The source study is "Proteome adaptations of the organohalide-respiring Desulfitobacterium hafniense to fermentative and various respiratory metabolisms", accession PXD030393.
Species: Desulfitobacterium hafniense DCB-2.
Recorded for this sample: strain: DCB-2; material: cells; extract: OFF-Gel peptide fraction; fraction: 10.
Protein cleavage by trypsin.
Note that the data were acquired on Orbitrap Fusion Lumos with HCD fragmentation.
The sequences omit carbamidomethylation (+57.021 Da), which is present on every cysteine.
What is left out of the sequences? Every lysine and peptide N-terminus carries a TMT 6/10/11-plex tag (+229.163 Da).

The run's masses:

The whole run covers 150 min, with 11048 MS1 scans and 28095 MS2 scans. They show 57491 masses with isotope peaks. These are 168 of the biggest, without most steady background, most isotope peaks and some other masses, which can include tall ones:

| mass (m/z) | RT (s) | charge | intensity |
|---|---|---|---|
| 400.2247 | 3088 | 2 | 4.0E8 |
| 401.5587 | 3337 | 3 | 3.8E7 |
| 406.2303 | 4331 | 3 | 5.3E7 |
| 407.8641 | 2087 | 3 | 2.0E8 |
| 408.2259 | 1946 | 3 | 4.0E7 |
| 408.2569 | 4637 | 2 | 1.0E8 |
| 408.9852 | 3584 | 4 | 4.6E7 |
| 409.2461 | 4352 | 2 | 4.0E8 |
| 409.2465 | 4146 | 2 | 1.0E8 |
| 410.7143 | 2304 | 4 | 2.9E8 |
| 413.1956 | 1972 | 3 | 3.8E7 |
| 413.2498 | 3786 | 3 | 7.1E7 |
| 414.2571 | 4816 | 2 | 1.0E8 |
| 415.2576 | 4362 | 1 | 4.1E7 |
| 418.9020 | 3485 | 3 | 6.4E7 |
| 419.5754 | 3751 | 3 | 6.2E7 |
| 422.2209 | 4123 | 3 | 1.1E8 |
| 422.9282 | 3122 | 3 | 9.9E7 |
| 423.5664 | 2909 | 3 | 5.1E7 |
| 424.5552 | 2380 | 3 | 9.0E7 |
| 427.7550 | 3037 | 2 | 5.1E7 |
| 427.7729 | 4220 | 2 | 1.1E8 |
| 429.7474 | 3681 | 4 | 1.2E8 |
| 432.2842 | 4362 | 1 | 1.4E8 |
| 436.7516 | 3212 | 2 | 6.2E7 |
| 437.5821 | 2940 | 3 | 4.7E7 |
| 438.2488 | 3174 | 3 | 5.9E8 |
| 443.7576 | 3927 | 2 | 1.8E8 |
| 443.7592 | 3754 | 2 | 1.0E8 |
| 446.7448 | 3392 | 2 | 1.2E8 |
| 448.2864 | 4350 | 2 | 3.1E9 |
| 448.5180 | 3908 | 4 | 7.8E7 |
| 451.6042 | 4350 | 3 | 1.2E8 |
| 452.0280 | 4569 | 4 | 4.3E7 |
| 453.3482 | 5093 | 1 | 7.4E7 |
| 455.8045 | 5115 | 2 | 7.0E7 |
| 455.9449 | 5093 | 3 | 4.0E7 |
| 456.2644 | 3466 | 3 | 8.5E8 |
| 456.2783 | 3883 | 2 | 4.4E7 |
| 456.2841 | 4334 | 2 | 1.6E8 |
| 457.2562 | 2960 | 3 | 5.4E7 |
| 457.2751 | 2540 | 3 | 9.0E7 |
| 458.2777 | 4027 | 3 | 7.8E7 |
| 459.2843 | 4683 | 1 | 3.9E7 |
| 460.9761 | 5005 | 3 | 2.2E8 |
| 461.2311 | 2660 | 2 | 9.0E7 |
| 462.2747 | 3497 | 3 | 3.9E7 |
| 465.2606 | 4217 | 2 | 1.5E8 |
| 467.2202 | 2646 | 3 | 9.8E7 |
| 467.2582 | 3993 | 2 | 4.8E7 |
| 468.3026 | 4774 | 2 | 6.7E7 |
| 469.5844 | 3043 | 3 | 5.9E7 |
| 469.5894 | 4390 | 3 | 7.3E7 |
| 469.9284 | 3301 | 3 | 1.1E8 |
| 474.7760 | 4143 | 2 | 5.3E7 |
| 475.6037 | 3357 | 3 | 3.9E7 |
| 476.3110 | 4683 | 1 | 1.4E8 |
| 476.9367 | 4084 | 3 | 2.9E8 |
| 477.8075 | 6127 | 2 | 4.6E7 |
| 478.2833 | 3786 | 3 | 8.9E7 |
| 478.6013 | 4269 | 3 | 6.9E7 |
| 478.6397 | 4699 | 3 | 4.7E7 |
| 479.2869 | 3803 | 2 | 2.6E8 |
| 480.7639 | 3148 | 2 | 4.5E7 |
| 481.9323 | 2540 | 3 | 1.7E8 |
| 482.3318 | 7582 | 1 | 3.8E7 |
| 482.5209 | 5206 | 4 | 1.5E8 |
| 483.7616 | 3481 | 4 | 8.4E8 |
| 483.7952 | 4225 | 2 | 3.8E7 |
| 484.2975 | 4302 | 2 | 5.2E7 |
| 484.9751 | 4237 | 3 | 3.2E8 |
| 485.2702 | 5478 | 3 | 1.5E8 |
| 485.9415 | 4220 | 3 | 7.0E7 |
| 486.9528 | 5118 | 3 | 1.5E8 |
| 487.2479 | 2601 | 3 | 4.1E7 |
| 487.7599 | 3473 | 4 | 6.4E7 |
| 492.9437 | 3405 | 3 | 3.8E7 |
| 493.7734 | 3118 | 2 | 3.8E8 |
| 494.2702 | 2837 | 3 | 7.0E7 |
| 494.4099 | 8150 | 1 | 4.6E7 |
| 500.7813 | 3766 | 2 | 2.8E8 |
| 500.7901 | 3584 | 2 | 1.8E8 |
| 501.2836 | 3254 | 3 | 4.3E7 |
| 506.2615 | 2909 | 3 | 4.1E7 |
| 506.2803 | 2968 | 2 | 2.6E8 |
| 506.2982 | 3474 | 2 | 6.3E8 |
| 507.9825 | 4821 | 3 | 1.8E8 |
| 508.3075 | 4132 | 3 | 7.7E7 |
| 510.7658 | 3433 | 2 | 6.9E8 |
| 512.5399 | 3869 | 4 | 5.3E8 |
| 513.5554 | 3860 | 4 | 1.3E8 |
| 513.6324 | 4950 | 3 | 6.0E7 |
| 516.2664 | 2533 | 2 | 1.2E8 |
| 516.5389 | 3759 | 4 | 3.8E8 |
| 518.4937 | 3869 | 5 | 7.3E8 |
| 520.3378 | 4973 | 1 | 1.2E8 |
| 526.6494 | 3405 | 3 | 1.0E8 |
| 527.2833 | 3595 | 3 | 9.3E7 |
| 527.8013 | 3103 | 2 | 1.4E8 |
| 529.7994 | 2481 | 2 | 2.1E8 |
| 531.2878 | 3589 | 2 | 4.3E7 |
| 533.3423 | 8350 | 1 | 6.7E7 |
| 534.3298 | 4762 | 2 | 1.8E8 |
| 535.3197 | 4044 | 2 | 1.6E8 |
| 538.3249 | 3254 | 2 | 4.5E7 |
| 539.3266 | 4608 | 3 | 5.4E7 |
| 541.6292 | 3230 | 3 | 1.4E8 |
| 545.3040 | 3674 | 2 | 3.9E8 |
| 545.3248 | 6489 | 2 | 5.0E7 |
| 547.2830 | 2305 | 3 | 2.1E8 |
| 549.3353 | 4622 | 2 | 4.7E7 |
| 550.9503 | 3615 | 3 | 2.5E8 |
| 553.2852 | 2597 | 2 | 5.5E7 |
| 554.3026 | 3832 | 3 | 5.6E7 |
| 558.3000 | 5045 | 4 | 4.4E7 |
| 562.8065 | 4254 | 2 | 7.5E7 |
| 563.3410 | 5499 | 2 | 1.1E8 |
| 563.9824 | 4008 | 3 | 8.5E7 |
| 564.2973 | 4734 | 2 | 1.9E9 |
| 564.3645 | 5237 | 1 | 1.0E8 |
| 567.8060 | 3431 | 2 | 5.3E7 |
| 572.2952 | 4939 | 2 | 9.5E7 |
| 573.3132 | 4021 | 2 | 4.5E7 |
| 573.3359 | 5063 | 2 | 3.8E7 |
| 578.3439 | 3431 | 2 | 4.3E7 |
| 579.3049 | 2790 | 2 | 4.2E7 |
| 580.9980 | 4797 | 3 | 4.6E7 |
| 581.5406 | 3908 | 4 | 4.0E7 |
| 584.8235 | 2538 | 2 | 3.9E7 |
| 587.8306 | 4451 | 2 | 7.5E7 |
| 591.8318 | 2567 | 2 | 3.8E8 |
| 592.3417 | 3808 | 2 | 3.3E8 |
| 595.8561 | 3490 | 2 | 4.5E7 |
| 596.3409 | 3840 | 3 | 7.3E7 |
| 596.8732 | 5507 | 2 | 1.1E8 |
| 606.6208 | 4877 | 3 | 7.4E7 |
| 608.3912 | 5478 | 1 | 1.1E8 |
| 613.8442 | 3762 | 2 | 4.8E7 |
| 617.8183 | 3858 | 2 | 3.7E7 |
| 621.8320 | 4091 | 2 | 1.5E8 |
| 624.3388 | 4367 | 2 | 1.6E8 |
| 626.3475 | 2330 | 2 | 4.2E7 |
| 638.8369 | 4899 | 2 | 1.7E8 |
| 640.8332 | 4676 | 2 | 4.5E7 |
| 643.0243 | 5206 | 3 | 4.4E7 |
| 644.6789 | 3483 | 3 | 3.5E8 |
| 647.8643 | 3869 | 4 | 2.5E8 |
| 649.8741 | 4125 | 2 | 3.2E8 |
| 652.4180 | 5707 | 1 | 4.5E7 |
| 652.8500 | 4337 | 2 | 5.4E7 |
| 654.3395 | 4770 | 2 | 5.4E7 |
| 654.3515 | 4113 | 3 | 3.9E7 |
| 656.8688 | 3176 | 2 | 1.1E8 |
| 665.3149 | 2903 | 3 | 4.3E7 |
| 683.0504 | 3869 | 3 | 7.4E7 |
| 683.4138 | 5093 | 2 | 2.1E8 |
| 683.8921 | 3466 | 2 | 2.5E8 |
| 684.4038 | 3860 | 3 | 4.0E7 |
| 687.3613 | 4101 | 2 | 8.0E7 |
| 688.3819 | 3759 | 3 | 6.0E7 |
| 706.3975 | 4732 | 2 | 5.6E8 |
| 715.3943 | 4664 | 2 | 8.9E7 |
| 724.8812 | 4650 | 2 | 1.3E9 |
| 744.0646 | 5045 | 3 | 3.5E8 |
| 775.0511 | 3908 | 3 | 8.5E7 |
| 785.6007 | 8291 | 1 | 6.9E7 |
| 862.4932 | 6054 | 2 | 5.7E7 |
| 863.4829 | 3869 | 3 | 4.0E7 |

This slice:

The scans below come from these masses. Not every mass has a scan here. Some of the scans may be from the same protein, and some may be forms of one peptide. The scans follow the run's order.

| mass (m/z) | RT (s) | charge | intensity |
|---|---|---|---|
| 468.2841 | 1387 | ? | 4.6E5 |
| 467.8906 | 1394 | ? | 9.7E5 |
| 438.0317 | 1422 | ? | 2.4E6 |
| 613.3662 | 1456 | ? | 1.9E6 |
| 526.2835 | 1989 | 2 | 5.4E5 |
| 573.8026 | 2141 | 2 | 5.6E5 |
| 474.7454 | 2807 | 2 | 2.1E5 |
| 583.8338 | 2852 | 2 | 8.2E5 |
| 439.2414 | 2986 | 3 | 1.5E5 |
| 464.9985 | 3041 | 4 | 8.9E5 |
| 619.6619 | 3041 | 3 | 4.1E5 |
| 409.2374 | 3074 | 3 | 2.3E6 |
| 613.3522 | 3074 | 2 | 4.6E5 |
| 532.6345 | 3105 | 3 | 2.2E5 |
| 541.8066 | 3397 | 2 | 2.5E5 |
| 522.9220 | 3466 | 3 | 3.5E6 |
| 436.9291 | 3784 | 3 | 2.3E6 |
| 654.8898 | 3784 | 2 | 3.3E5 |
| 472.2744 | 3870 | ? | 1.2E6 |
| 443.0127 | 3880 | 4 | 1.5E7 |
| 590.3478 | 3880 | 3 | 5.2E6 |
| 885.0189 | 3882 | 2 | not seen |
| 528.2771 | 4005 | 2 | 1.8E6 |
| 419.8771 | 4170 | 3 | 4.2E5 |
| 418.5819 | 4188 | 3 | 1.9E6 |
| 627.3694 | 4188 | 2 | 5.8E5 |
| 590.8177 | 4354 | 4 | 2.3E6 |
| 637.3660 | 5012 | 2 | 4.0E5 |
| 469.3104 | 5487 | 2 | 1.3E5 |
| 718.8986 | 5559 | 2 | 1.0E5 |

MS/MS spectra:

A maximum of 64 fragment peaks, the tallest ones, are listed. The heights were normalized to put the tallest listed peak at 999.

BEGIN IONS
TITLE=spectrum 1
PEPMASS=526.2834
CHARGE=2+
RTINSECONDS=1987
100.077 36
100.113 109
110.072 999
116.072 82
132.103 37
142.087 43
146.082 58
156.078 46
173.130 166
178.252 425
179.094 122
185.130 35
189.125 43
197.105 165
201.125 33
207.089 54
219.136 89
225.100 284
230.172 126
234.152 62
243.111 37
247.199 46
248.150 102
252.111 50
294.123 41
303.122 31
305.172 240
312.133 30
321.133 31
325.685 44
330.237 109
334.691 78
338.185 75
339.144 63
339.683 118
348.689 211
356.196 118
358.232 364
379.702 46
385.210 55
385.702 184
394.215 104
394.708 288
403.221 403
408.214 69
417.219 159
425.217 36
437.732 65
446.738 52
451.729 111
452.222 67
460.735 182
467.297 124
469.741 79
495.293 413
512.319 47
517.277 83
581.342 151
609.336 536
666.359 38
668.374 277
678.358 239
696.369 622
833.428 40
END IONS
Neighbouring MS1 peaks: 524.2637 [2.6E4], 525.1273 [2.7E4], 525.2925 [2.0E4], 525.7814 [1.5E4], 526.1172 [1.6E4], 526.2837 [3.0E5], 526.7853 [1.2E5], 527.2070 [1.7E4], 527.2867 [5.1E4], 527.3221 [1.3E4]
Ions assigned:
132.103 → y1
219.136 → y2
356.196 → y3
358.232 → b1
495.293 → b2
609.336 → b3
696.369 → b4
348.689 → b4^2
833.428 → b5
417.219 → b5^2
460.735 → b6^2
201.125 → y2-H2O
338.185 → y3-H2O
425.217 → y4-H2O
678.358 → b4-H2O
339.683 → b4-H2O^2
408.214 → b5-H2O^2
451.729 → b6-H2O^2
452.222 → b6-NH3^2
330.237 → a1
467.297 → a2
581.342 → a3
668.374 → a4
517.277 → p-H2O^2
197.105 → internal SH-CO
207.089 → internal SH-H2O
225.100 → internal SH
252.111 → internal HN
294.123 → internal SHS-H2O
312.133 → internal SHS
321.133 → internal HNS-H2O
339.144 → internal HNS
110.072 → imm. H
230.172 → intact tag
Top hit: QHNSHSI - 98%
From: Probable molybdenum cofactor guanylyltransferase (mobA, B8FNT0)

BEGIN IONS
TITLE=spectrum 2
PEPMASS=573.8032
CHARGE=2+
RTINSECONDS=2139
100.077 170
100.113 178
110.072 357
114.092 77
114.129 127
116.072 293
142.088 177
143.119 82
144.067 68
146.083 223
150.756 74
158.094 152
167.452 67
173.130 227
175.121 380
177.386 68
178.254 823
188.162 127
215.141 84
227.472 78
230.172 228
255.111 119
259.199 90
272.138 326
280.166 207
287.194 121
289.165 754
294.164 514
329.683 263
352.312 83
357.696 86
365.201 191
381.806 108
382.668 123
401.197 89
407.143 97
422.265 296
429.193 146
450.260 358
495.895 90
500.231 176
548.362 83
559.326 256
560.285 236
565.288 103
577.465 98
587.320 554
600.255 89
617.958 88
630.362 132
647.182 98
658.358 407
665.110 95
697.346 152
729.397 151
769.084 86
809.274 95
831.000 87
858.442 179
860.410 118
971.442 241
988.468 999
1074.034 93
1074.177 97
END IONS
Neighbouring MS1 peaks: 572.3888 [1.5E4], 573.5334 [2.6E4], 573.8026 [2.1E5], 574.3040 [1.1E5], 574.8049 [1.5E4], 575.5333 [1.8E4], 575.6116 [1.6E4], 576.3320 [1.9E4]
Ions assigned:
175.121 → y1
289.165 → y2
560.285 → y5
697.346 → y6
860.410 → y7
287.194 → b1
450.260 → b2
587.320 → b3
658.358 → b4
329.683 → b4^2
729.397 → b5
365.201 → b5^2
858.442 → b6
158.094 → y1-NH3
272.138 → y2-NH3
259.199 → a1
422.265 → a2
559.326 → a3
630.362 → a4
565.288 → p-NH3^2
110.072 → imm. H
230.172 → intact tag
Top hit: GYHAAENR - 99%
From: 60 kDa chaperonin (Dhaf_0719, B8FVZ7)

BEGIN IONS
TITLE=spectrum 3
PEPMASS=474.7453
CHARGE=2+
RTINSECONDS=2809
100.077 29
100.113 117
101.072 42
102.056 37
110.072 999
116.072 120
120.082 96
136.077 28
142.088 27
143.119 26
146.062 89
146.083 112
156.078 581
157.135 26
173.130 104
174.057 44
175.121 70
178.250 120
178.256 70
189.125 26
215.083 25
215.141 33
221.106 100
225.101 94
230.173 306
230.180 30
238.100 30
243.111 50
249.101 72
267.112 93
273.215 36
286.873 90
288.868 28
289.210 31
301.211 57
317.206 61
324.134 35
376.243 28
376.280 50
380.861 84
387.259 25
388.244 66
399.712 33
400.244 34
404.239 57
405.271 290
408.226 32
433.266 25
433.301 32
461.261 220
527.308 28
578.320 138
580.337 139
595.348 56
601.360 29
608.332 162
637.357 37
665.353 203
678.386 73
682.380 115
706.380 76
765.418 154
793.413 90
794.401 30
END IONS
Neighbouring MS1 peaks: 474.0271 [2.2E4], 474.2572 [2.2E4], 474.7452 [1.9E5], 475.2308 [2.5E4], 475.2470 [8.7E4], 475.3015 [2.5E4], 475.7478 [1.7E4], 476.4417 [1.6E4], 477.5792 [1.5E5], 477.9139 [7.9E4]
Ions assigned:
156.078 → y1
317.206 → b1
404.239 → b2
461.261 → b3
608.332 → b4
665.353 → b5
793.413 → b6
267.112 → y2-NH3
324.134 → y3-NH3
289.210 → a1
376.243 → a2
433.266 → a3
580.337 → a4
637.357 → a5
765.418 → a6
101.072 → imm. Q
110.072 → imm. H
120.082 → imm. F
230.173 → intact tag
Top hit: SSGFGQH - 98%
From: Filaggrin-2 (FLG2, Q5D862, Homo sapiens), a common contaminant

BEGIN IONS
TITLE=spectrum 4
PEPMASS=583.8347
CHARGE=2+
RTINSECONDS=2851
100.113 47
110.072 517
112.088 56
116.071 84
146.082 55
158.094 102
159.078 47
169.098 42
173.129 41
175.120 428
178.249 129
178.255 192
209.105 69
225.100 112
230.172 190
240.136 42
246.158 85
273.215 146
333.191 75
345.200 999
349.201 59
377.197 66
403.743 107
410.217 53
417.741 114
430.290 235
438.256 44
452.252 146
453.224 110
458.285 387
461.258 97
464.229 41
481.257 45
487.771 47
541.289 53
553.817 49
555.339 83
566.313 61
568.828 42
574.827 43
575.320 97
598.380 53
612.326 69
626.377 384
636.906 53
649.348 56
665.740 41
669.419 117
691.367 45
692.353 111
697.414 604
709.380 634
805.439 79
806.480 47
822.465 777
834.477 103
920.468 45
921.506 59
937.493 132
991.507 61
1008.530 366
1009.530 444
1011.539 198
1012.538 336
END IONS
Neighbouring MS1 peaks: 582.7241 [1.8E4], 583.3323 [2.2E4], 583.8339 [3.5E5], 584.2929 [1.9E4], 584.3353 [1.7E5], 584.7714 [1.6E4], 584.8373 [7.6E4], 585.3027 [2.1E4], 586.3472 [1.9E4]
Ions assigned:
175.120 → y1
246.158 → y2
333.191 → y3
541.289 → y5
612.326 → y6
709.380 → y7
822.465 → y8
345.200 → b1
458.285 → b2
555.339 → b3
626.377 → b4
697.414 → b5
834.477 → b6
417.741 → b6^2
921.506 → b7
461.258 → b7^2
158.094 → y1-NH3
453.224 → y4-NH3
691.367 → y7-H2O
692.353 → y7-NH3
805.439 → y8-NH3
452.252 → b7-H2O^2
487.771 → b8-H2O^2
430.290 → a2
598.380 → a4
669.419 → a5
806.480 → a6
574.827 → p-H2O^2
575.320 → p-NH3^2
159.078 → internal SA
169.098 → internal PA
209.105 → internal AH
225.100 → internal HS
240.136 → internal PAA
377.197 → internal PAAH
464.229 → internal PAAHS
110.072 → imm. H
112.088 → imm. R-NH3
230.172 → intact tag
Top hit: DLPAAHSAR - 99%
From: ABC-type phosphate transport system periplasmic component-like protein (Dhaf_0121, B8FZA7)

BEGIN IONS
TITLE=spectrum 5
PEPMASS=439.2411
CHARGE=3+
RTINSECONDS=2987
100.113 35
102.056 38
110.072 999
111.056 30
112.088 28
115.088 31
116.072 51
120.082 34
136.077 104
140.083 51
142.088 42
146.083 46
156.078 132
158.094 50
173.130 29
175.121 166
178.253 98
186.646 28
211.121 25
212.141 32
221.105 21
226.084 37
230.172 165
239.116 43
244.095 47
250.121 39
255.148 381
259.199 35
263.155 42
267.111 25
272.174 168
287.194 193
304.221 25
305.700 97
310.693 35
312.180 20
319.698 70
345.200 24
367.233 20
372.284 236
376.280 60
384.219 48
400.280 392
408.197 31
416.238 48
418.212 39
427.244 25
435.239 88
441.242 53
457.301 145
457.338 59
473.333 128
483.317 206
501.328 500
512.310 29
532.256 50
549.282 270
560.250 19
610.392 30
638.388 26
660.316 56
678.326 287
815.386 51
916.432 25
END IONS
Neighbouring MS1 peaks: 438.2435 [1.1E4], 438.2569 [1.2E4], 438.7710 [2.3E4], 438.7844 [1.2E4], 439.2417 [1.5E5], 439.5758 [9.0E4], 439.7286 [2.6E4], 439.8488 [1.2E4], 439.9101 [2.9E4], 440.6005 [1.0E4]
Ions assigned:
175.121 → y1
272.174 → y2
435.239 → y3
549.282 → y4
678.326 → y5
815.386 → y6
408.197 → y6^2
916.432 → y7
287.194 → b1
400.280 → b2
501.328 → b3
638.388 → b4
319.698 → b4^2
384.219 → b5^2
441.242 → b6^2
158.094 → y1-NH3
255.148 → y2-NH3
418.212 → y3-NH3
532.256 → y4-NH3
660.316 → y5-H2O
483.317 → b3-H2O
310.693 → b4-H2O^2
259.199 → a1
372.284 → a2
473.333 → a3
610.392 → a4
211.121 → internal TH-CO
221.105 → internal TH-H2O
226.084 → internal EN-H2O
239.116 → internal TH
244.095 → internal EN
267.111 → internal HE
102.056 → imm. E
110.072 → imm. H
112.088 → imm. R-NH3
136.077 → imm. Y
230.172 → intact tag
Top hit: GITHENYPR - 99%
From: ABC-type phosphate transport system periplasmic component-like protein (Dhaf_0121, B8FZA7)

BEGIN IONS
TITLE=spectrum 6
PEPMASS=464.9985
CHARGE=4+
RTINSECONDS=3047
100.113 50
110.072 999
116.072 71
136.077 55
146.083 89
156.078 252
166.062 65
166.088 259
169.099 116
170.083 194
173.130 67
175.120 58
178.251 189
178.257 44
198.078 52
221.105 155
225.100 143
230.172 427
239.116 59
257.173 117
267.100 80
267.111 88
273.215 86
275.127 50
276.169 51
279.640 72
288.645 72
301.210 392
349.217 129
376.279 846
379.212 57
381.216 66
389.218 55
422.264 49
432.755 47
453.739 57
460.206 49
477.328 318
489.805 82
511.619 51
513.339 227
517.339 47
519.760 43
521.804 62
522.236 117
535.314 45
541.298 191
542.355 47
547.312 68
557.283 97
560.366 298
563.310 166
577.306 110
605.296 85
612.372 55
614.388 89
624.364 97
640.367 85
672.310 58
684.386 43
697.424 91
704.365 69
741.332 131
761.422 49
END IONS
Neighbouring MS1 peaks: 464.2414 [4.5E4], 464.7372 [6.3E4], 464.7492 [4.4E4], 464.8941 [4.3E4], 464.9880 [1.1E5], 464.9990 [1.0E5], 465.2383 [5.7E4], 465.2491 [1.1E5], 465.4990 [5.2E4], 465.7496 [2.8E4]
Ions assigned:
376.279 → y1
513.339 → y2
257.173 → y2^2
614.388 → y3
577.306 → y7^2
605.296 → b3
704.365 → b4
541.298 → b3-CH4SO
640.367 → b4-CH4SO
349.217 → a1
110.072 → imm. H
230.172 → intact tag
Top hit: M(ox)NNVHECLTHK - 98%
From: Glycosyl transferase family 2 (Dhaf_4188, B8FTV3)

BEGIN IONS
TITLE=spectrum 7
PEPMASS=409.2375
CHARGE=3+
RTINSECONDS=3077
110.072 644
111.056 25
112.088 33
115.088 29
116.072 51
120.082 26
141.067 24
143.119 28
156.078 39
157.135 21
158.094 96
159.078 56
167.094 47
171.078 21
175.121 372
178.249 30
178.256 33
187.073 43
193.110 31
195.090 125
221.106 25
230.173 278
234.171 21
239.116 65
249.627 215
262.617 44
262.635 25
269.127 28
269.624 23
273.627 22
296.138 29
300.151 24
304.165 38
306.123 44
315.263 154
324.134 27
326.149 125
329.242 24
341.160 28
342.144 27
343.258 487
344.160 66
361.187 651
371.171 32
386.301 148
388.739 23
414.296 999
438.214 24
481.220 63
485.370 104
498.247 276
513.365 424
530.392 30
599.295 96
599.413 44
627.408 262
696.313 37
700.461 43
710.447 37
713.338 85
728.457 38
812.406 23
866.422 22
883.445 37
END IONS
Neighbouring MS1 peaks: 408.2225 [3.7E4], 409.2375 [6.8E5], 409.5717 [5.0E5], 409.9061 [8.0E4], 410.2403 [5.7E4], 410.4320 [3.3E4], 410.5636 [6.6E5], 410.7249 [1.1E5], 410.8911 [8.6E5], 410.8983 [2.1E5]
Ions assigned:
175.121 → y1
304.165 → y2
361.187 → y3
498.247 → y4
249.627 → y4^2
599.295 → y5
300.151 → y5^2
713.338 → y6
812.406 → y7
883.445 → y8
343.258 → b1
414.296 → b2
513.365 → b3
627.408 → b4
728.457 → b5
158.094 → y1-NH3
344.160 → y3-NH3
481.220 → y4-NH3
696.313 → y6-NH3
866.422 → y8-NH3
710.447 → b5-H2O
315.263 → a1
386.301 → a2
485.370 → a3
599.413 → a4
700.461 → a5
159.078 → internal GE-CO
167.094 → internal HG-CO
187.073 → internal GE
195.090 → internal HG
221.106 → internal TH-H2O
239.116 → internal TH
296.138 → internal THG
306.123 → internal HGE-H2O
324.134 → internal HGE
110.072 → imm. H
112.088 → imm. R-NH3
230.173 → intact tag
Top hit: LAVNTHGER - 99%
From: Fumarate reductase/succinate dehydrogenase flavoprotein domain protein (Dhaf_1103, B8FZT9)

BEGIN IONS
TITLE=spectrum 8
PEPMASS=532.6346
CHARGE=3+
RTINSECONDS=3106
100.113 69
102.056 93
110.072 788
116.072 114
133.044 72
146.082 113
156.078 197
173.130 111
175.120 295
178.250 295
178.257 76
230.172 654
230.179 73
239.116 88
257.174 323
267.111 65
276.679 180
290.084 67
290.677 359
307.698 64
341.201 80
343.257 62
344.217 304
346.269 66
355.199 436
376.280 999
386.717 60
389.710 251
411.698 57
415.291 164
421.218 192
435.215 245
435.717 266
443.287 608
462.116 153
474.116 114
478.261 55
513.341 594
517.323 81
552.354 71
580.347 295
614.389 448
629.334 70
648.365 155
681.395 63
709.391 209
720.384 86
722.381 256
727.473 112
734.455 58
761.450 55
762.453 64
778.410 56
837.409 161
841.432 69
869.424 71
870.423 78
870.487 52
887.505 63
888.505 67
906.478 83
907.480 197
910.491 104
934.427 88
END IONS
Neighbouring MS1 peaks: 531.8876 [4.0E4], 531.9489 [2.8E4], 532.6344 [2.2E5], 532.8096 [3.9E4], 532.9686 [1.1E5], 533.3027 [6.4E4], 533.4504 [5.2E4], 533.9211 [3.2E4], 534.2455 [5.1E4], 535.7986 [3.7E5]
Against scan 6, the neutral mass is about 261.08 Da lighter. The peaks in common include that scan's y1, y2, y2^2 and y3. Moved by the same mass: scan 6's b3 to 344.217 (b1 here), b4 to 443.287 (b2 here).
Ions assigned:
376.280 → y1
513.341 → y2
257.174 → y2^2
614.389 → y3
307.698 → y3^2
727.473 → y4
887.505 → y5
344.217 → b1
443.287 → b2
580.347 → b3
290.677 → b3^2
709.391 → b4
355.199 → b4^2
869.424 → b5
435.215 → b5^2
870.487 → y5-NH3
415.291 → a2
552.354 → a3
681.395 → a4
841.432 → a5
239.116 → internal TH
267.111 → internal HE
290.084 → internal EC
102.056 → imm. E
110.072 → imm. H
133.044 → imm. C(cam)
230.172 → intact tag
435.717 → b5^2 13C
870.423 → b5 13C
888.505 → y5 13C
Top hit: NVHECLTHK - 99%
From: Glycosyl transferase family 2 (Dhaf_4188, B8FTV3)

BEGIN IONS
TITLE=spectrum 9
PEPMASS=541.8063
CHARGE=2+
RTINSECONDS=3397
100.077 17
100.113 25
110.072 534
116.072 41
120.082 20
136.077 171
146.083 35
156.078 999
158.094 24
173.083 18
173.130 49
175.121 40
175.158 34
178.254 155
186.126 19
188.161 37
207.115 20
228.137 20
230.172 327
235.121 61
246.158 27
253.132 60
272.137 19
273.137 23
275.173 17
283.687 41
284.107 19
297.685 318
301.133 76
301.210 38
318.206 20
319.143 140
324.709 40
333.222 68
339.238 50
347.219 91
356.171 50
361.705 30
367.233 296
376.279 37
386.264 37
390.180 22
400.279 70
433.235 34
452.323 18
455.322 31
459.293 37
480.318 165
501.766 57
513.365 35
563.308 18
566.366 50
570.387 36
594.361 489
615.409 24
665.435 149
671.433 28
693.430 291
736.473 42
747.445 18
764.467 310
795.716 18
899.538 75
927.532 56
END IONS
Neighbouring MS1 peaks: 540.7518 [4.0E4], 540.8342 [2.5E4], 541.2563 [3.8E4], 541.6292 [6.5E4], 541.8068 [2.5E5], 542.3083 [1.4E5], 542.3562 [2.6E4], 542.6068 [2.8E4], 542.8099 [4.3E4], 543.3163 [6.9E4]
Ions assigned:
156.078 → y1
319.143 → y2
390.180 → y3
367.233 → b1
480.318 → b2
594.361 → b3
693.430 → b4
347.219 → b4^2
764.467 → b5
927.532 → b6
301.133 → y2-H2O
747.445 → b5-NH3
339.238 → a1
452.323 → a2
566.366 → a3
665.435 → a4
736.473 → a5
899.538 → a6
228.137 → internal LN
110.072 → imm. H
136.077 → imm. Y
230.172 → intact tag
Top hit: HLNVAYH - 98%
From: Extracellular solute-binding protein family 5 (Dhaf_0337, B8G0Y5)

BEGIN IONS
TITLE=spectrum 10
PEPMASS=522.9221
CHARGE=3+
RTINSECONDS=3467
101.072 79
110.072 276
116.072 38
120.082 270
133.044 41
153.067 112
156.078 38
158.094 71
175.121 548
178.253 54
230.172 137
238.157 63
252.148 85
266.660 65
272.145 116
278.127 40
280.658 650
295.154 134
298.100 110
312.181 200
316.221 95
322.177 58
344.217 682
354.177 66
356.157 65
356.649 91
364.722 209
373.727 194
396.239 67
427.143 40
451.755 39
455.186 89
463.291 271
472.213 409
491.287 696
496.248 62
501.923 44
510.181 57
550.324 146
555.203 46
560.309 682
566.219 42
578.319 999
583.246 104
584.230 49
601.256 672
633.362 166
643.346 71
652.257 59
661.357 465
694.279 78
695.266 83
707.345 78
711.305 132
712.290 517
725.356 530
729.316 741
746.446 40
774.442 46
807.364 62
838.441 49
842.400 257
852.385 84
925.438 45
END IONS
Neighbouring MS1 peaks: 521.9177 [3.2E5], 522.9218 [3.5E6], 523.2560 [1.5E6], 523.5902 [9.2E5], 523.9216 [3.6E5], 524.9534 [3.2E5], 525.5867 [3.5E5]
Ions assigned:
175.121 → y1
312.181 → y2
472.213 → y3
601.256 → y4
729.316 → y5
842.400 → y6
344.217 → b1
491.287 → b2
578.319 → b3
725.356 → b4
838.441 → b5
158.094 → y1-NH3
295.154 → y2-NH3
455.186 → y3-NH3
583.246 → y4-H2O
584.230 → y4-NH3
711.305 → y5-H2O
712.290 → y5-NH3
356.157 → y5-H2O^2
356.649 → y5-NH3^2
925.438 → y7-CH4SO
560.309 → b3-H2O
661.357 → b4-CH4SO
707.345 → b4-H2O
774.442 → b5-CH4SO
316.221 → a1
463.291 → a2
550.324 → a3
298.100 → internal CH
427.143 → internal ECH
555.203 → internal QECH
101.072 → imm. Q
110.072 → imm. H
120.082 → imm. F
133.044 → imm. C(cam)
230.172 → intact tag
Top hit: NFSM(ox)IQECHR - 99%
From: HAD superfamily hydrolase-like protein (Dhaf_4177, B8FTU3)

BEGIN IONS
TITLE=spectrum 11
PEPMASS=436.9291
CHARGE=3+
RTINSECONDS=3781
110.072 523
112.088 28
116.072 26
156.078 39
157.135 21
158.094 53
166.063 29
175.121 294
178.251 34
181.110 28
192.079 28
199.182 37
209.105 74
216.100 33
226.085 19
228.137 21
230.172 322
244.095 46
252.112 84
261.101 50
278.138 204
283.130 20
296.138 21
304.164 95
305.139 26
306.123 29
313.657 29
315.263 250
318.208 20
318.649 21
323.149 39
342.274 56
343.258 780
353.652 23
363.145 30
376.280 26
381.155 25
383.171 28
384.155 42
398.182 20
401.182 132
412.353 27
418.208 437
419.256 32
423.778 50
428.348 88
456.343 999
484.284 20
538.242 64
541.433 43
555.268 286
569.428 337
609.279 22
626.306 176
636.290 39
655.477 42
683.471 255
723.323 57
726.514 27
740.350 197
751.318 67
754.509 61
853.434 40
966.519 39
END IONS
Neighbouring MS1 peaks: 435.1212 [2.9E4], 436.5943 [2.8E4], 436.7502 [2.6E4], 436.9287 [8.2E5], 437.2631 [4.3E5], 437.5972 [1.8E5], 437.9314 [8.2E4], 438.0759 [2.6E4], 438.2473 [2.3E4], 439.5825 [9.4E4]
Ions assigned:
175.121 → y1
304.164 → y2
418.208 → y3
555.268 → y4
278.138 → y4^2
626.306 → y5
313.657 → y5^2
740.350 → y6
853.434 → y7
966.519 → y8
343.258 → b1
456.343 → b2
569.428 → b3
683.471 → b4
754.509 → b5
158.094 → y1-NH3
401.182 → y3-NH3
538.242 → y4-NH3
609.279 → y5-NH3
723.323 → y6-NH3
315.263 → a1
428.348 → a2
541.433 → a3
655.477 → a4
726.514 → a5
181.110 → internal AH-CO
209.105 → internal AH
216.100 → internal NE-CO
226.085 → internal NE-H2O
228.137 → internal IN
244.095 → internal NE
252.112 → internal HN
323.149 → internal NAH
363.145 → internal HNE-H2O
381.155 → internal HNE
110.072 → imm. H
112.088 → imm. R-NH3
230.172 → intact tag
Top hit: ILINAHNER - 99%
From: HAD superfamily hydrolase-like protein (Dhaf_4177, B8FTU3)

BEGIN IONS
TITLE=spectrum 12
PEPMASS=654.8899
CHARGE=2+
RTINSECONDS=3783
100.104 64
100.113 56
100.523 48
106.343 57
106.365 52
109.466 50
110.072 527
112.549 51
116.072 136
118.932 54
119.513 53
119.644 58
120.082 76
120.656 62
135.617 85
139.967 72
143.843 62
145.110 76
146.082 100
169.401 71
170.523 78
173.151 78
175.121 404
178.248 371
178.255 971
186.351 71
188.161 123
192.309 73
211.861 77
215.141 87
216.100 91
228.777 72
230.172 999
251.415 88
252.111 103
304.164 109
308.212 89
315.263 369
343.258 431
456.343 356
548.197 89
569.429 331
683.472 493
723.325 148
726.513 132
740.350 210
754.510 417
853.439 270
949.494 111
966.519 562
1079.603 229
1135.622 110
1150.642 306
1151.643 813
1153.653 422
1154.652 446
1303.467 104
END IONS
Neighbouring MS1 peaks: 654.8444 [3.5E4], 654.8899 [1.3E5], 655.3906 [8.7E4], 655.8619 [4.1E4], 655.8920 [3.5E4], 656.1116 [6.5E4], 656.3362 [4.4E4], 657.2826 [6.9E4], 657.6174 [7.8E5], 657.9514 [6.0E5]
Same neutral mass as scan 11, in a different charge state and at about the same time. Recurring here: scan 11's b3, b4, b5, y1, y2, y6, y7 and y8.
Ions assigned:
175.121 → y1
304.164 → y2
740.350 → y6
853.439 → y7
966.519 → y8
343.258 → b1
456.343 → b2
569.429 → b3
683.472 → b4
754.510 → b5
723.325 → y6-NH3
949.494 → y8-NH3
315.263 → a1
726.513 → a5
110.072 → imm. H
230.172 → intact tag
Top hit: ILINAHNER - 99%
From: HAD superfamily hydrolase-like protein (Dhaf_4177, B8FTU3)

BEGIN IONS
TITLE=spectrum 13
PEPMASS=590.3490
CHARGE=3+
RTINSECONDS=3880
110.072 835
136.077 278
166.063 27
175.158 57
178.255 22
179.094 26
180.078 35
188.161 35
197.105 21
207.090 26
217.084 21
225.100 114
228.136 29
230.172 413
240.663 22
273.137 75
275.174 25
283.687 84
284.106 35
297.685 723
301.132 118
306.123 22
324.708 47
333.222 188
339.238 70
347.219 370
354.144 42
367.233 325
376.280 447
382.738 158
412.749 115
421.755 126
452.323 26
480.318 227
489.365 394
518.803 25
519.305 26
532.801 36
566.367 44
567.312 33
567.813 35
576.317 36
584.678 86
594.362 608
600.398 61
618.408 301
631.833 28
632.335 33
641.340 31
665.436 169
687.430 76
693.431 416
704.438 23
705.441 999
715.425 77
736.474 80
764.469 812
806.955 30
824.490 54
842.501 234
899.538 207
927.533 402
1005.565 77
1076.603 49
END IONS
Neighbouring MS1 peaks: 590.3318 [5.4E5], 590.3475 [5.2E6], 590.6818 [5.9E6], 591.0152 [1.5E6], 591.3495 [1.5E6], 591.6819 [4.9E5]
Compared with scan 9, this peptide measures about 686.43 Da heavier. Shared peaks include that scan's b1, b2, b3, b4, b4^2, b5 and b6. Shifted by that mass: scan 9's y1 to 842.501 (y5 here), y2 to 1005.565 (y6 here), y3 to 1076.603 (y7 here).
Ions assigned:
376.280 → y1
489.365 → y2
618.408 → y3
705.441 → y4
842.501 → y5
421.755 → y5^2
1005.565 → y6
1076.603 → y7
367.233 → b1
480.318 → b2
240.663 → b2^2
594.362 → b3
297.685 → b3^2
693.431 → b4
347.219 → b4^2
764.469 → b5
382.738 → b5^2
927.533 → b6
532.801 → b7^2
576.317 → b8^2
600.398 → y3-H2O
687.430 → y4-H2O
824.490 → y5-H2O
412.749 → y5-H2O^2
567.312 → b8-H2O^2
631.833 → b9-H2O^2
339.238 → a1
452.323 → a2
566.367 → a3
665.436 → a4
736.474 → a5
899.538 → a6
584.678 → p-NH3^3
197.105 → internal HS-CO
207.090 → internal HS-H2O
217.084 → internal SE
225.100 → internal HS
228.136 → internal LN
273.137 → internal YH-CO
301.132 → internal YH
354.144 → internal HSE
110.072 → imm. H
136.077 → imm. Y
230.172 → intact tag
567.813 → b8-H2O^2 13C
632.335 → b9-H2O^2 13C
Top hit: HLNVAYHSEIK - 99%
From: Extracellular solute-binding protein family 5 (Dhaf_0337, B8G0Y5)

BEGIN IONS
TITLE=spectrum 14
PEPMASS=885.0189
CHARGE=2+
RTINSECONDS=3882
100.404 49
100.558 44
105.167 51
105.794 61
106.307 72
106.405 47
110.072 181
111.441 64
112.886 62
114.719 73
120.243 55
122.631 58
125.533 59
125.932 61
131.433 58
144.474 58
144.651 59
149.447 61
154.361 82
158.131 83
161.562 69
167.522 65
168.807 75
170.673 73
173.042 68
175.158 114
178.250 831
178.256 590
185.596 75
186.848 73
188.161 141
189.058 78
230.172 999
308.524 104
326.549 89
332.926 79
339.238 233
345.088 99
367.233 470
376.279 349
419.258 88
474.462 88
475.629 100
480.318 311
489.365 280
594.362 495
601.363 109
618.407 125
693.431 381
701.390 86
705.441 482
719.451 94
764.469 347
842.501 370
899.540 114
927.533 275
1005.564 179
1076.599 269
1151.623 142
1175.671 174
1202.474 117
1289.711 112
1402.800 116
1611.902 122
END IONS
The same neutral mass as scan 13, in a different charge state and at about the same time. Shared peaks include scan 13's b6, y1, y2, y3, y4, y5, y6 and y7.
Ions assigned:
376.279 → y1
489.365 → y2
618.407 → y3
705.441 → y4
842.501 → y5
1005.564 → y6
1076.599 → y7
1175.671 → y8
1289.711 → y9
1402.800 → y10
367.233 → b1
480.318 → b2
594.362 → b3
693.431 → b4
764.469 → b5
927.533 → b6
1151.623 → b8
339.238 → a1
899.540 → a6
110.072 → imm. H
230.172 → intact tag
Top hit: HLNVAYHSEIK - 99%
From: Extracellular solute-binding protein family 5 (Dhaf_0337, B8G0Y5)

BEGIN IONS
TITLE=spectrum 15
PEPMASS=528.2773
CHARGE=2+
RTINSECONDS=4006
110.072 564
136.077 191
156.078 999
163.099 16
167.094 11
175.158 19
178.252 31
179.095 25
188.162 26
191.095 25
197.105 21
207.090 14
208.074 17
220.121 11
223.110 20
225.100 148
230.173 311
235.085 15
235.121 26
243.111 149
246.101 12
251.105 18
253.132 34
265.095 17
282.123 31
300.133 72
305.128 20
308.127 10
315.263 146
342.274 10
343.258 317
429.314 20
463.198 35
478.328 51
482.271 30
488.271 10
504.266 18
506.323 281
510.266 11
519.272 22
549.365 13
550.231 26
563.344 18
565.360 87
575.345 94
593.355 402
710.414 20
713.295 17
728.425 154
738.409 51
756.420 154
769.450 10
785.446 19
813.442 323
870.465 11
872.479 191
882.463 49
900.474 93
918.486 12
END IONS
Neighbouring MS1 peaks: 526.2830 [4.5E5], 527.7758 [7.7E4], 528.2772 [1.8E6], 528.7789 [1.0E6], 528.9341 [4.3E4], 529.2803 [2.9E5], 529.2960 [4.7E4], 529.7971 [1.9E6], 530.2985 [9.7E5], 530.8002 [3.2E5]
Ions assigned:
156.078 → y1
243.111 → y2
300.133 → y3
463.198 → y4
550.231 → y5
713.295 → y6
343.258 → b1
506.323 → b2
593.355 → b3
756.420 → b4
813.442 → b5
900.474 → b6
225.100 → y2-H2O
282.123 → y3-H2O
575.345 → b3-H2O
738.409 → b4-H2O
882.463 → b6-H2O
315.263 → a1
478.328 → a2
565.360 → a3
728.425 → a4
785.446 → a5
872.479 → a6
519.272 → p-H2O^2
223.110 → internal YS-CO
251.105 → internal YS
308.127 → internal SYG
110.072 → imm. H
136.077 → imm. Y
230.173 → intact tag
Top hit: LYSYGSH - 99%
From: Extracellular solute-binding protein family 5 (Dhaf_0337, B8G0Y5)

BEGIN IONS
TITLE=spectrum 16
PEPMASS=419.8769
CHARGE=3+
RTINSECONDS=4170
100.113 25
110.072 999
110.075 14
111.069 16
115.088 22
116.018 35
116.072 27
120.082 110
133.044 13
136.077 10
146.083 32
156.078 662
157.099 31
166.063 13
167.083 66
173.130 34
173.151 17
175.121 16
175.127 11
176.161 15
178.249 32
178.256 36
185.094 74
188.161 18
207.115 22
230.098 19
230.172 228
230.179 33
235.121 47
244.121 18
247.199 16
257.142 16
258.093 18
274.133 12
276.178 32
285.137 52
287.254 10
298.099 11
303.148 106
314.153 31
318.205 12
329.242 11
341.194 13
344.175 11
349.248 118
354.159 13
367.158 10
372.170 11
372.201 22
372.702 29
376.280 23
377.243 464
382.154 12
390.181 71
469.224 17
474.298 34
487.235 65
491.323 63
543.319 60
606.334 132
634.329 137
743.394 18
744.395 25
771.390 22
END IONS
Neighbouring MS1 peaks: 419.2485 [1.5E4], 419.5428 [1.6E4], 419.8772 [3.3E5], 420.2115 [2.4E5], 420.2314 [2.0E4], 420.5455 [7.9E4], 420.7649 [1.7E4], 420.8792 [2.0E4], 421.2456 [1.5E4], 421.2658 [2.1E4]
Ions assigned:
156.078 → y1
303.148 → y2
390.181 → y3
487.235 → y4
244.121 → y4^2
377.243 → b1
474.298 → b2
634.329 → b3
771.390 → b4
285.137 → y2-H2O
372.170 → y3-H2O
469.224 → y4-H2O
349.248 → a1
606.334 → a3
743.394 → a4
157.099 → internal PS-CO
167.083 → internal PS-H2O
185.094 → internal PS
230.098 → internal PC-CO
235.121 → internal HP
258.093 → internal PC
298.099 → internal CH
110.072 → imm. H
120.082 → imm. F
133.044 → imm. C(cam)
230.172 → intact tag
Top hit: FPCHPSFH - 99%
From: Glycosyl transferase family 2 (Dhaf_4188, B8FTV3)

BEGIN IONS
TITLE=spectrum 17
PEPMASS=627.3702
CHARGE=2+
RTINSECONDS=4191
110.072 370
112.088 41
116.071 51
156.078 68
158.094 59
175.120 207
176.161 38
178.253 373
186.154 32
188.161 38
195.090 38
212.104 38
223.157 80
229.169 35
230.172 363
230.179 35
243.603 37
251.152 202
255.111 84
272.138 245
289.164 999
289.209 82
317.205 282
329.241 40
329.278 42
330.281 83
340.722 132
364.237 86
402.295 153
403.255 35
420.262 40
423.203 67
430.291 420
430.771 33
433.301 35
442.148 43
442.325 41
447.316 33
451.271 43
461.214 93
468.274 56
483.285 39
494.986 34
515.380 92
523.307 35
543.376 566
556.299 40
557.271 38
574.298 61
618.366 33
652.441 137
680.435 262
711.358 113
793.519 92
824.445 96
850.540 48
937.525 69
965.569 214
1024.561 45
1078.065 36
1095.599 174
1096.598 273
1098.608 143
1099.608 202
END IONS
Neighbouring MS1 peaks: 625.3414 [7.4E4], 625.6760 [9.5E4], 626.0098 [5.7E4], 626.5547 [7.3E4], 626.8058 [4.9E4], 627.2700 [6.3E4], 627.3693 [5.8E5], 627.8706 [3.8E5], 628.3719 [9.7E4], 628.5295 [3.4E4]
Ions assigned:
175.120 → y1
289.164 → y2
461.214 → y4
574.298 → y5
711.358 → y6
824.445 → y7
937.525 → y8
317.205 → b1
430.291 → b2
543.376 → b3
680.435 → b4
340.722 → b4^2
793.519 → b5
850.540 → b6
965.569 → b7
483.285 → b7^2
158.094 → y1-NH3
272.138 → y2-NH3
557.271 → y5-NH3
289.209 → a1
402.295 → a2
515.380 → a3
652.441 → a4
618.366 → p-H2O^2
223.157 → internal LH-CO
251.152 → internal LH
364.237 → internal ILH
423.203 → internal HIGD
110.072 → imm. H
112.088 → imm. R-NH3
230.172 → intact tag
Top hit: SILHIGDNR - 99%
From: HAD superfamily hydrolase-like protein (Dhaf_4177, B8FTU3)

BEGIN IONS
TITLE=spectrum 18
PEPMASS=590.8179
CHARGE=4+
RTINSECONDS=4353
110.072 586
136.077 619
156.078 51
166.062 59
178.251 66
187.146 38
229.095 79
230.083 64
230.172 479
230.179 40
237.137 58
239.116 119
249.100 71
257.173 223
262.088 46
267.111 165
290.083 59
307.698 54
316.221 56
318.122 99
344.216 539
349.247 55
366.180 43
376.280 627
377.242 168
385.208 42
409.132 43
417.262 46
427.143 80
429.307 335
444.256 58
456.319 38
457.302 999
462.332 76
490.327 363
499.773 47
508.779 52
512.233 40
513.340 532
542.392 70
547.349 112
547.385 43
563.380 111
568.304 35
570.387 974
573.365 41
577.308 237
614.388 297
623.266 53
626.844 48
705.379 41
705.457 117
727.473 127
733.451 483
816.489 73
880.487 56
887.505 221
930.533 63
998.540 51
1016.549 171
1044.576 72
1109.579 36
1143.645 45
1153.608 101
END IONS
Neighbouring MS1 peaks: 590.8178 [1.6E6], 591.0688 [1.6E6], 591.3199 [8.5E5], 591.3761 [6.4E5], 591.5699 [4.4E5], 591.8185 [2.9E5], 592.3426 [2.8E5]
Against scan 6, this peptide measures about 503.28 Da heavier. Shared peaks include that scan's y1, y2, y2^2, y3 and y7^2.
Ions assigned:
376.280 → y1
513.340 → y2
257.173 → y2^2
614.388 → y3
307.698 → y3^2
727.473 → y4
887.505 → y5
444.256 → y5^2
1016.549 → y6
508.779 → y6^2
1153.608 → y7
577.308 → y7^2
385.208 → y7^3
626.844 → y8^2
344.216 → b1
457.302 → b2
570.387 → b3
733.451 → b4
880.487 → b5
998.540 → y6-H2O
499.773 → y6-H2O^2
568.304 → y7-H2O^2
816.489 → b5-CH4SO
930.533 → b6-CH4SO
1044.576 → b7-CH4SO
1143.645 → b8-CH4SO
316.221 → a1
429.307 → a2
542.392 → a3
705.457 → a4
229.095 → internal NN
237.137 → internal VH
239.116 → internal TH
249.100 → internal HE-H2O
262.088 → internal M(ox)N
267.111 → internal HE
290.083 → internal EC
366.180 → internal VHE
409.132 → internal HEC-H2O
427.143 → internal HEC
512.233 → internal CLTH
110.072 → imm. H
136.077 → imm. Y
230.172 → intact tag
Top hit: NILYM(ox)NNVHECLTHK - 99%
From: Glycosyl transferase family 2 (Dhaf_4188, B8FTV3)

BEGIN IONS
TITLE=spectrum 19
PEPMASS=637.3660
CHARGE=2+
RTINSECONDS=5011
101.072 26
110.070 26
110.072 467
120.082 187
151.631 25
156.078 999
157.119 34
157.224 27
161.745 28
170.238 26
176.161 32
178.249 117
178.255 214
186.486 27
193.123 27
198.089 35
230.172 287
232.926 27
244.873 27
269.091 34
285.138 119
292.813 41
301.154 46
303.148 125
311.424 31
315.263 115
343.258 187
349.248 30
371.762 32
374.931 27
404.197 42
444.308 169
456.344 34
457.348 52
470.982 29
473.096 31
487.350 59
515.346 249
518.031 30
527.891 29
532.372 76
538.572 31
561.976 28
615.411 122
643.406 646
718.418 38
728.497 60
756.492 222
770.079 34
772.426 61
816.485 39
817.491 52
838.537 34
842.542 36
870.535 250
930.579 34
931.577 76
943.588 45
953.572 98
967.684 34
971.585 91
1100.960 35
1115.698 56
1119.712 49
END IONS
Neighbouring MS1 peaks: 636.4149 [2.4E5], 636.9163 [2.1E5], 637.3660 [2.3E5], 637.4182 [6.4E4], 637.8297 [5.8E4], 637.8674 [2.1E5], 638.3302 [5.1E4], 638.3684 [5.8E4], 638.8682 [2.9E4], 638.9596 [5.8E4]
Ions assigned:
156.078 → y1
303.148 → y2
404.197 → y3
343.258 → b1
444.308 → b2
515.346 → b3
643.406 → b4
756.492 → b5
870.535 → b6
971.585 → b7
285.138 → y2-H2O
953.572 → b7-H2O
315.263 → a1
487.350 → a3
615.411 → a4
728.497 → a5
842.542 → a6
943.588 → a7
301.154 → internal TAQ
101.072 → imm. Q
110.072 → imm. H
120.082 → imm. F
230.172 → intact tag
Top hit: ITAQLNTFH - 99%
From: Extracellular solute-binding protein family 3 (Dhaf_2296, B8FT93)

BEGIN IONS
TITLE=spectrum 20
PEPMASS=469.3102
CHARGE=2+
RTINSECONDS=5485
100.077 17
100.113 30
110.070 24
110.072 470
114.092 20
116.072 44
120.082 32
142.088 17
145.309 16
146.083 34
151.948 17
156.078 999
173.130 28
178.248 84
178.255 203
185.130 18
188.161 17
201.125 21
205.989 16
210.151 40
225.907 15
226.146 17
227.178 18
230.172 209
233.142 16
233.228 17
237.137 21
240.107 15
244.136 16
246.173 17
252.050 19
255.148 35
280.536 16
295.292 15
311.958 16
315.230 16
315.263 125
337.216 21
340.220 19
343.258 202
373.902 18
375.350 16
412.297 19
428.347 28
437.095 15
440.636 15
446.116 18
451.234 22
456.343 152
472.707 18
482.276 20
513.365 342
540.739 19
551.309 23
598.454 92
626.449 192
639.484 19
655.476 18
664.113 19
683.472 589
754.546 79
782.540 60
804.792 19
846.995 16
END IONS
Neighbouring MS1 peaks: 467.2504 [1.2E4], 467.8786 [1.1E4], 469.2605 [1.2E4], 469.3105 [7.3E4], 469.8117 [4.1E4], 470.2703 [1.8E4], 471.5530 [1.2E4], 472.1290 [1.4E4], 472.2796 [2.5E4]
Ions assigned:
156.078 → y1
255.148 → y2
482.276 → y5
343.258 → b1
456.343 → b2
513.365 → b3
626.449 → b4
683.472 → b5
782.540 → b6
237.137 → y2-H2O
315.263 → a1
428.347 → a2
598.454 → a4
655.476 → a5
754.546 → a6
110.072 → imm. H
230.172 → intact tag
Top hit: ILGLGVH - 95%
From: endopeptidase La (Dhaf_4930, B8G0I8)

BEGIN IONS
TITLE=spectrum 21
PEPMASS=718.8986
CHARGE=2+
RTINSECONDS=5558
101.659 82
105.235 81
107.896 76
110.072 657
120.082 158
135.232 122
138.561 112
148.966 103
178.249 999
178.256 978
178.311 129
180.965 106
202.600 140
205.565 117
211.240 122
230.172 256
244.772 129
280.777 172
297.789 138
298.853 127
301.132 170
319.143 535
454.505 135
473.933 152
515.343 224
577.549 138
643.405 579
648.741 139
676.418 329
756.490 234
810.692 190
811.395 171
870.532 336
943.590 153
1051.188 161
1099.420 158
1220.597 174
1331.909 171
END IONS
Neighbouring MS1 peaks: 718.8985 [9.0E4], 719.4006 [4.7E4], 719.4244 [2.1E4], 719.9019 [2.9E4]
Against scan 19, the neutral mass is about 163.07 Da heavier. Shared peaks include scan 19's b3, b4, b5 and b6. Moved by the same mass: that scan's y1 to 319.143 (y2 here).
Ions assigned:
319.143 → y2
515.343 → b3
643.405 → b4
756.490 → b5
870.532 → b6
301.132 → y2-H2O
110.072 → imm. H
120.082 → imm. F
230.172 → intact tag
Top hit: ITAQLNTFHY - 99%
From: Extracellular solute-binding protein family 3 (Dhaf_2296, B8FT93)

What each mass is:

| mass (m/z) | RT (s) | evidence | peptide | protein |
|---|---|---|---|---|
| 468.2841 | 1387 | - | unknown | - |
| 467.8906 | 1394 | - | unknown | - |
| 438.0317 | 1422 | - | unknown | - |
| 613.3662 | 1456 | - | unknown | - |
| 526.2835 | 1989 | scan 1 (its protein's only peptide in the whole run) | QHNSHSI | mobA (rests on one peptide) |
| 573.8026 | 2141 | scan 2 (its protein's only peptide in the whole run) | GYHAAENR | 60 kDa chaperonin (B8FVZ7) (rests on one peptide) |
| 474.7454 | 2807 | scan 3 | SSGFGQH | FLG2 of Homo sapiens, a contaminant |
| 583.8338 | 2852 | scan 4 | DLPAAHSAR | ABC-type phosphate transport system periplasmic component-like protein (B8FZA7) |
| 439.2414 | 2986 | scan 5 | GITHENYPR | ABC-type phosphate transport system periplasmic component-like protein (B8FZA7) |
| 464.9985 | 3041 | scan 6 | M(ox)NNVHECLTHK | Glycosyl transferase family 2 (B8FTV3) |
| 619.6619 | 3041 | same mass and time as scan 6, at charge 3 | M(ox)NNVHECLTHK | Glycosyl transferase family 2 (B8FTV3) |
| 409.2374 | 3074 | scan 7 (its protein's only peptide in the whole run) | LAVNTHGER | Fumarate reductase/succinate dehydrogenase flavoprotein domain protein (B8FZT9) (rests on one peptide) |
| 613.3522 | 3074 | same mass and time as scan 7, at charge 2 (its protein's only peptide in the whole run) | LAVNTHGER | Fumarate reductase/succinate dehydrogenase flavoprotein domain protein (B8FZT9) (rests on one peptide) |
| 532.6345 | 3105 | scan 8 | NVHECLTHK | Glycosyl transferase family 2 (B8FTV3) |
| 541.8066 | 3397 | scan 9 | HLNVAYH | Extracellular solute-binding protein family 5 (B8G0Y5) |
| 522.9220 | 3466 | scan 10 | NFSM(ox)IQECHR | HAD superfamily hydrolase-like protein (B8FTU3) |
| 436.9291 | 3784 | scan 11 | ILINAHNER | HAD superfamily hydrolase-like protein (B8FTU3) |
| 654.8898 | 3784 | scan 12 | ILINAHNER | HAD superfamily hydrolase-like protein (B8FTU3) |
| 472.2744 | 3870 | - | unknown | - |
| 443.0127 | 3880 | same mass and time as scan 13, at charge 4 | HLNVAYHSEIK | Extracellular solute-binding protein family 5 (B8G0Y5) |
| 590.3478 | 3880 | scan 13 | HLNVAYHSEIK | Extracellular solute-binding protein family 5 (B8G0Y5) |
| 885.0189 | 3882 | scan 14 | HLNVAYHSEIK | Extracellular solute-binding protein family 5 (B8G0Y5) |
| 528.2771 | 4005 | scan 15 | LYSYGSH | Extracellular solute-binding protein family 5 (B8G0Y5) |
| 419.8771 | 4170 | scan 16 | FPCHPSFH | Glycosyl transferase family 2 (B8FTV3) |
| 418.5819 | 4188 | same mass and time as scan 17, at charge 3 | SILHIGDNR | HAD superfamily hydrolase-like protein (B8FTU3) |
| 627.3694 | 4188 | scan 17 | SILHIGDNR | HAD superfamily hydrolase-like protein (B8FTU3) |
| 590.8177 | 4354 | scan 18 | NILYM(ox)NNVHECLTHK | Glycosyl transferase family 2 (B8FTV3) |
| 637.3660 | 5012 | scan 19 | ITAQLNTFH | Extracellular solute-binding protein family 3 (B8FT93) |
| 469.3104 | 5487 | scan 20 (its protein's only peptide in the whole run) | ILGLGVH | endopeptidase La (B8G0I8) (rests on one peptide) |
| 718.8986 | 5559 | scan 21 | ITAQLNTFHY | Extracellular solute-binding protein family 3 (B8FT93) |

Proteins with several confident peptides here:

- Scans 4 and 5: 2 peptides of ABC-type phosphate transport system periplasmic component-like protein (Dhaf_0121, B8FZA7). These scans cover residues 53-61 and 297-305 of its 336 residues.
- Scans 6, 8, 16 and 18: 4 peptides of Glycosyl transferase family 2 (Dhaf_4188, B8FTV3). These scans cover residues 137-151 and 270-277 of its 644 residues.
- Scans 9, 13, 14 and 15: 3 peptides of Extracellular solute-binding protein family 5 (Dhaf_0337, B8G0Y5). These scans cover residues 46-56 and 365-371 of its 521 residues.
- Scans 10, 11, 12 and 17: 3 peptides of HAD superfamily hydrolase-like protein (Dhaf_4177, B8FTU3). These scans cover residues 306-314, 523-531 and 648-657 of its 719 residues.
- Scans 19 and 21: 2 peptides of Extracellular solute-binding protein family 3 (Dhaf_2296, B8FT93). These scans cover residues 164-173 of its 282 residues.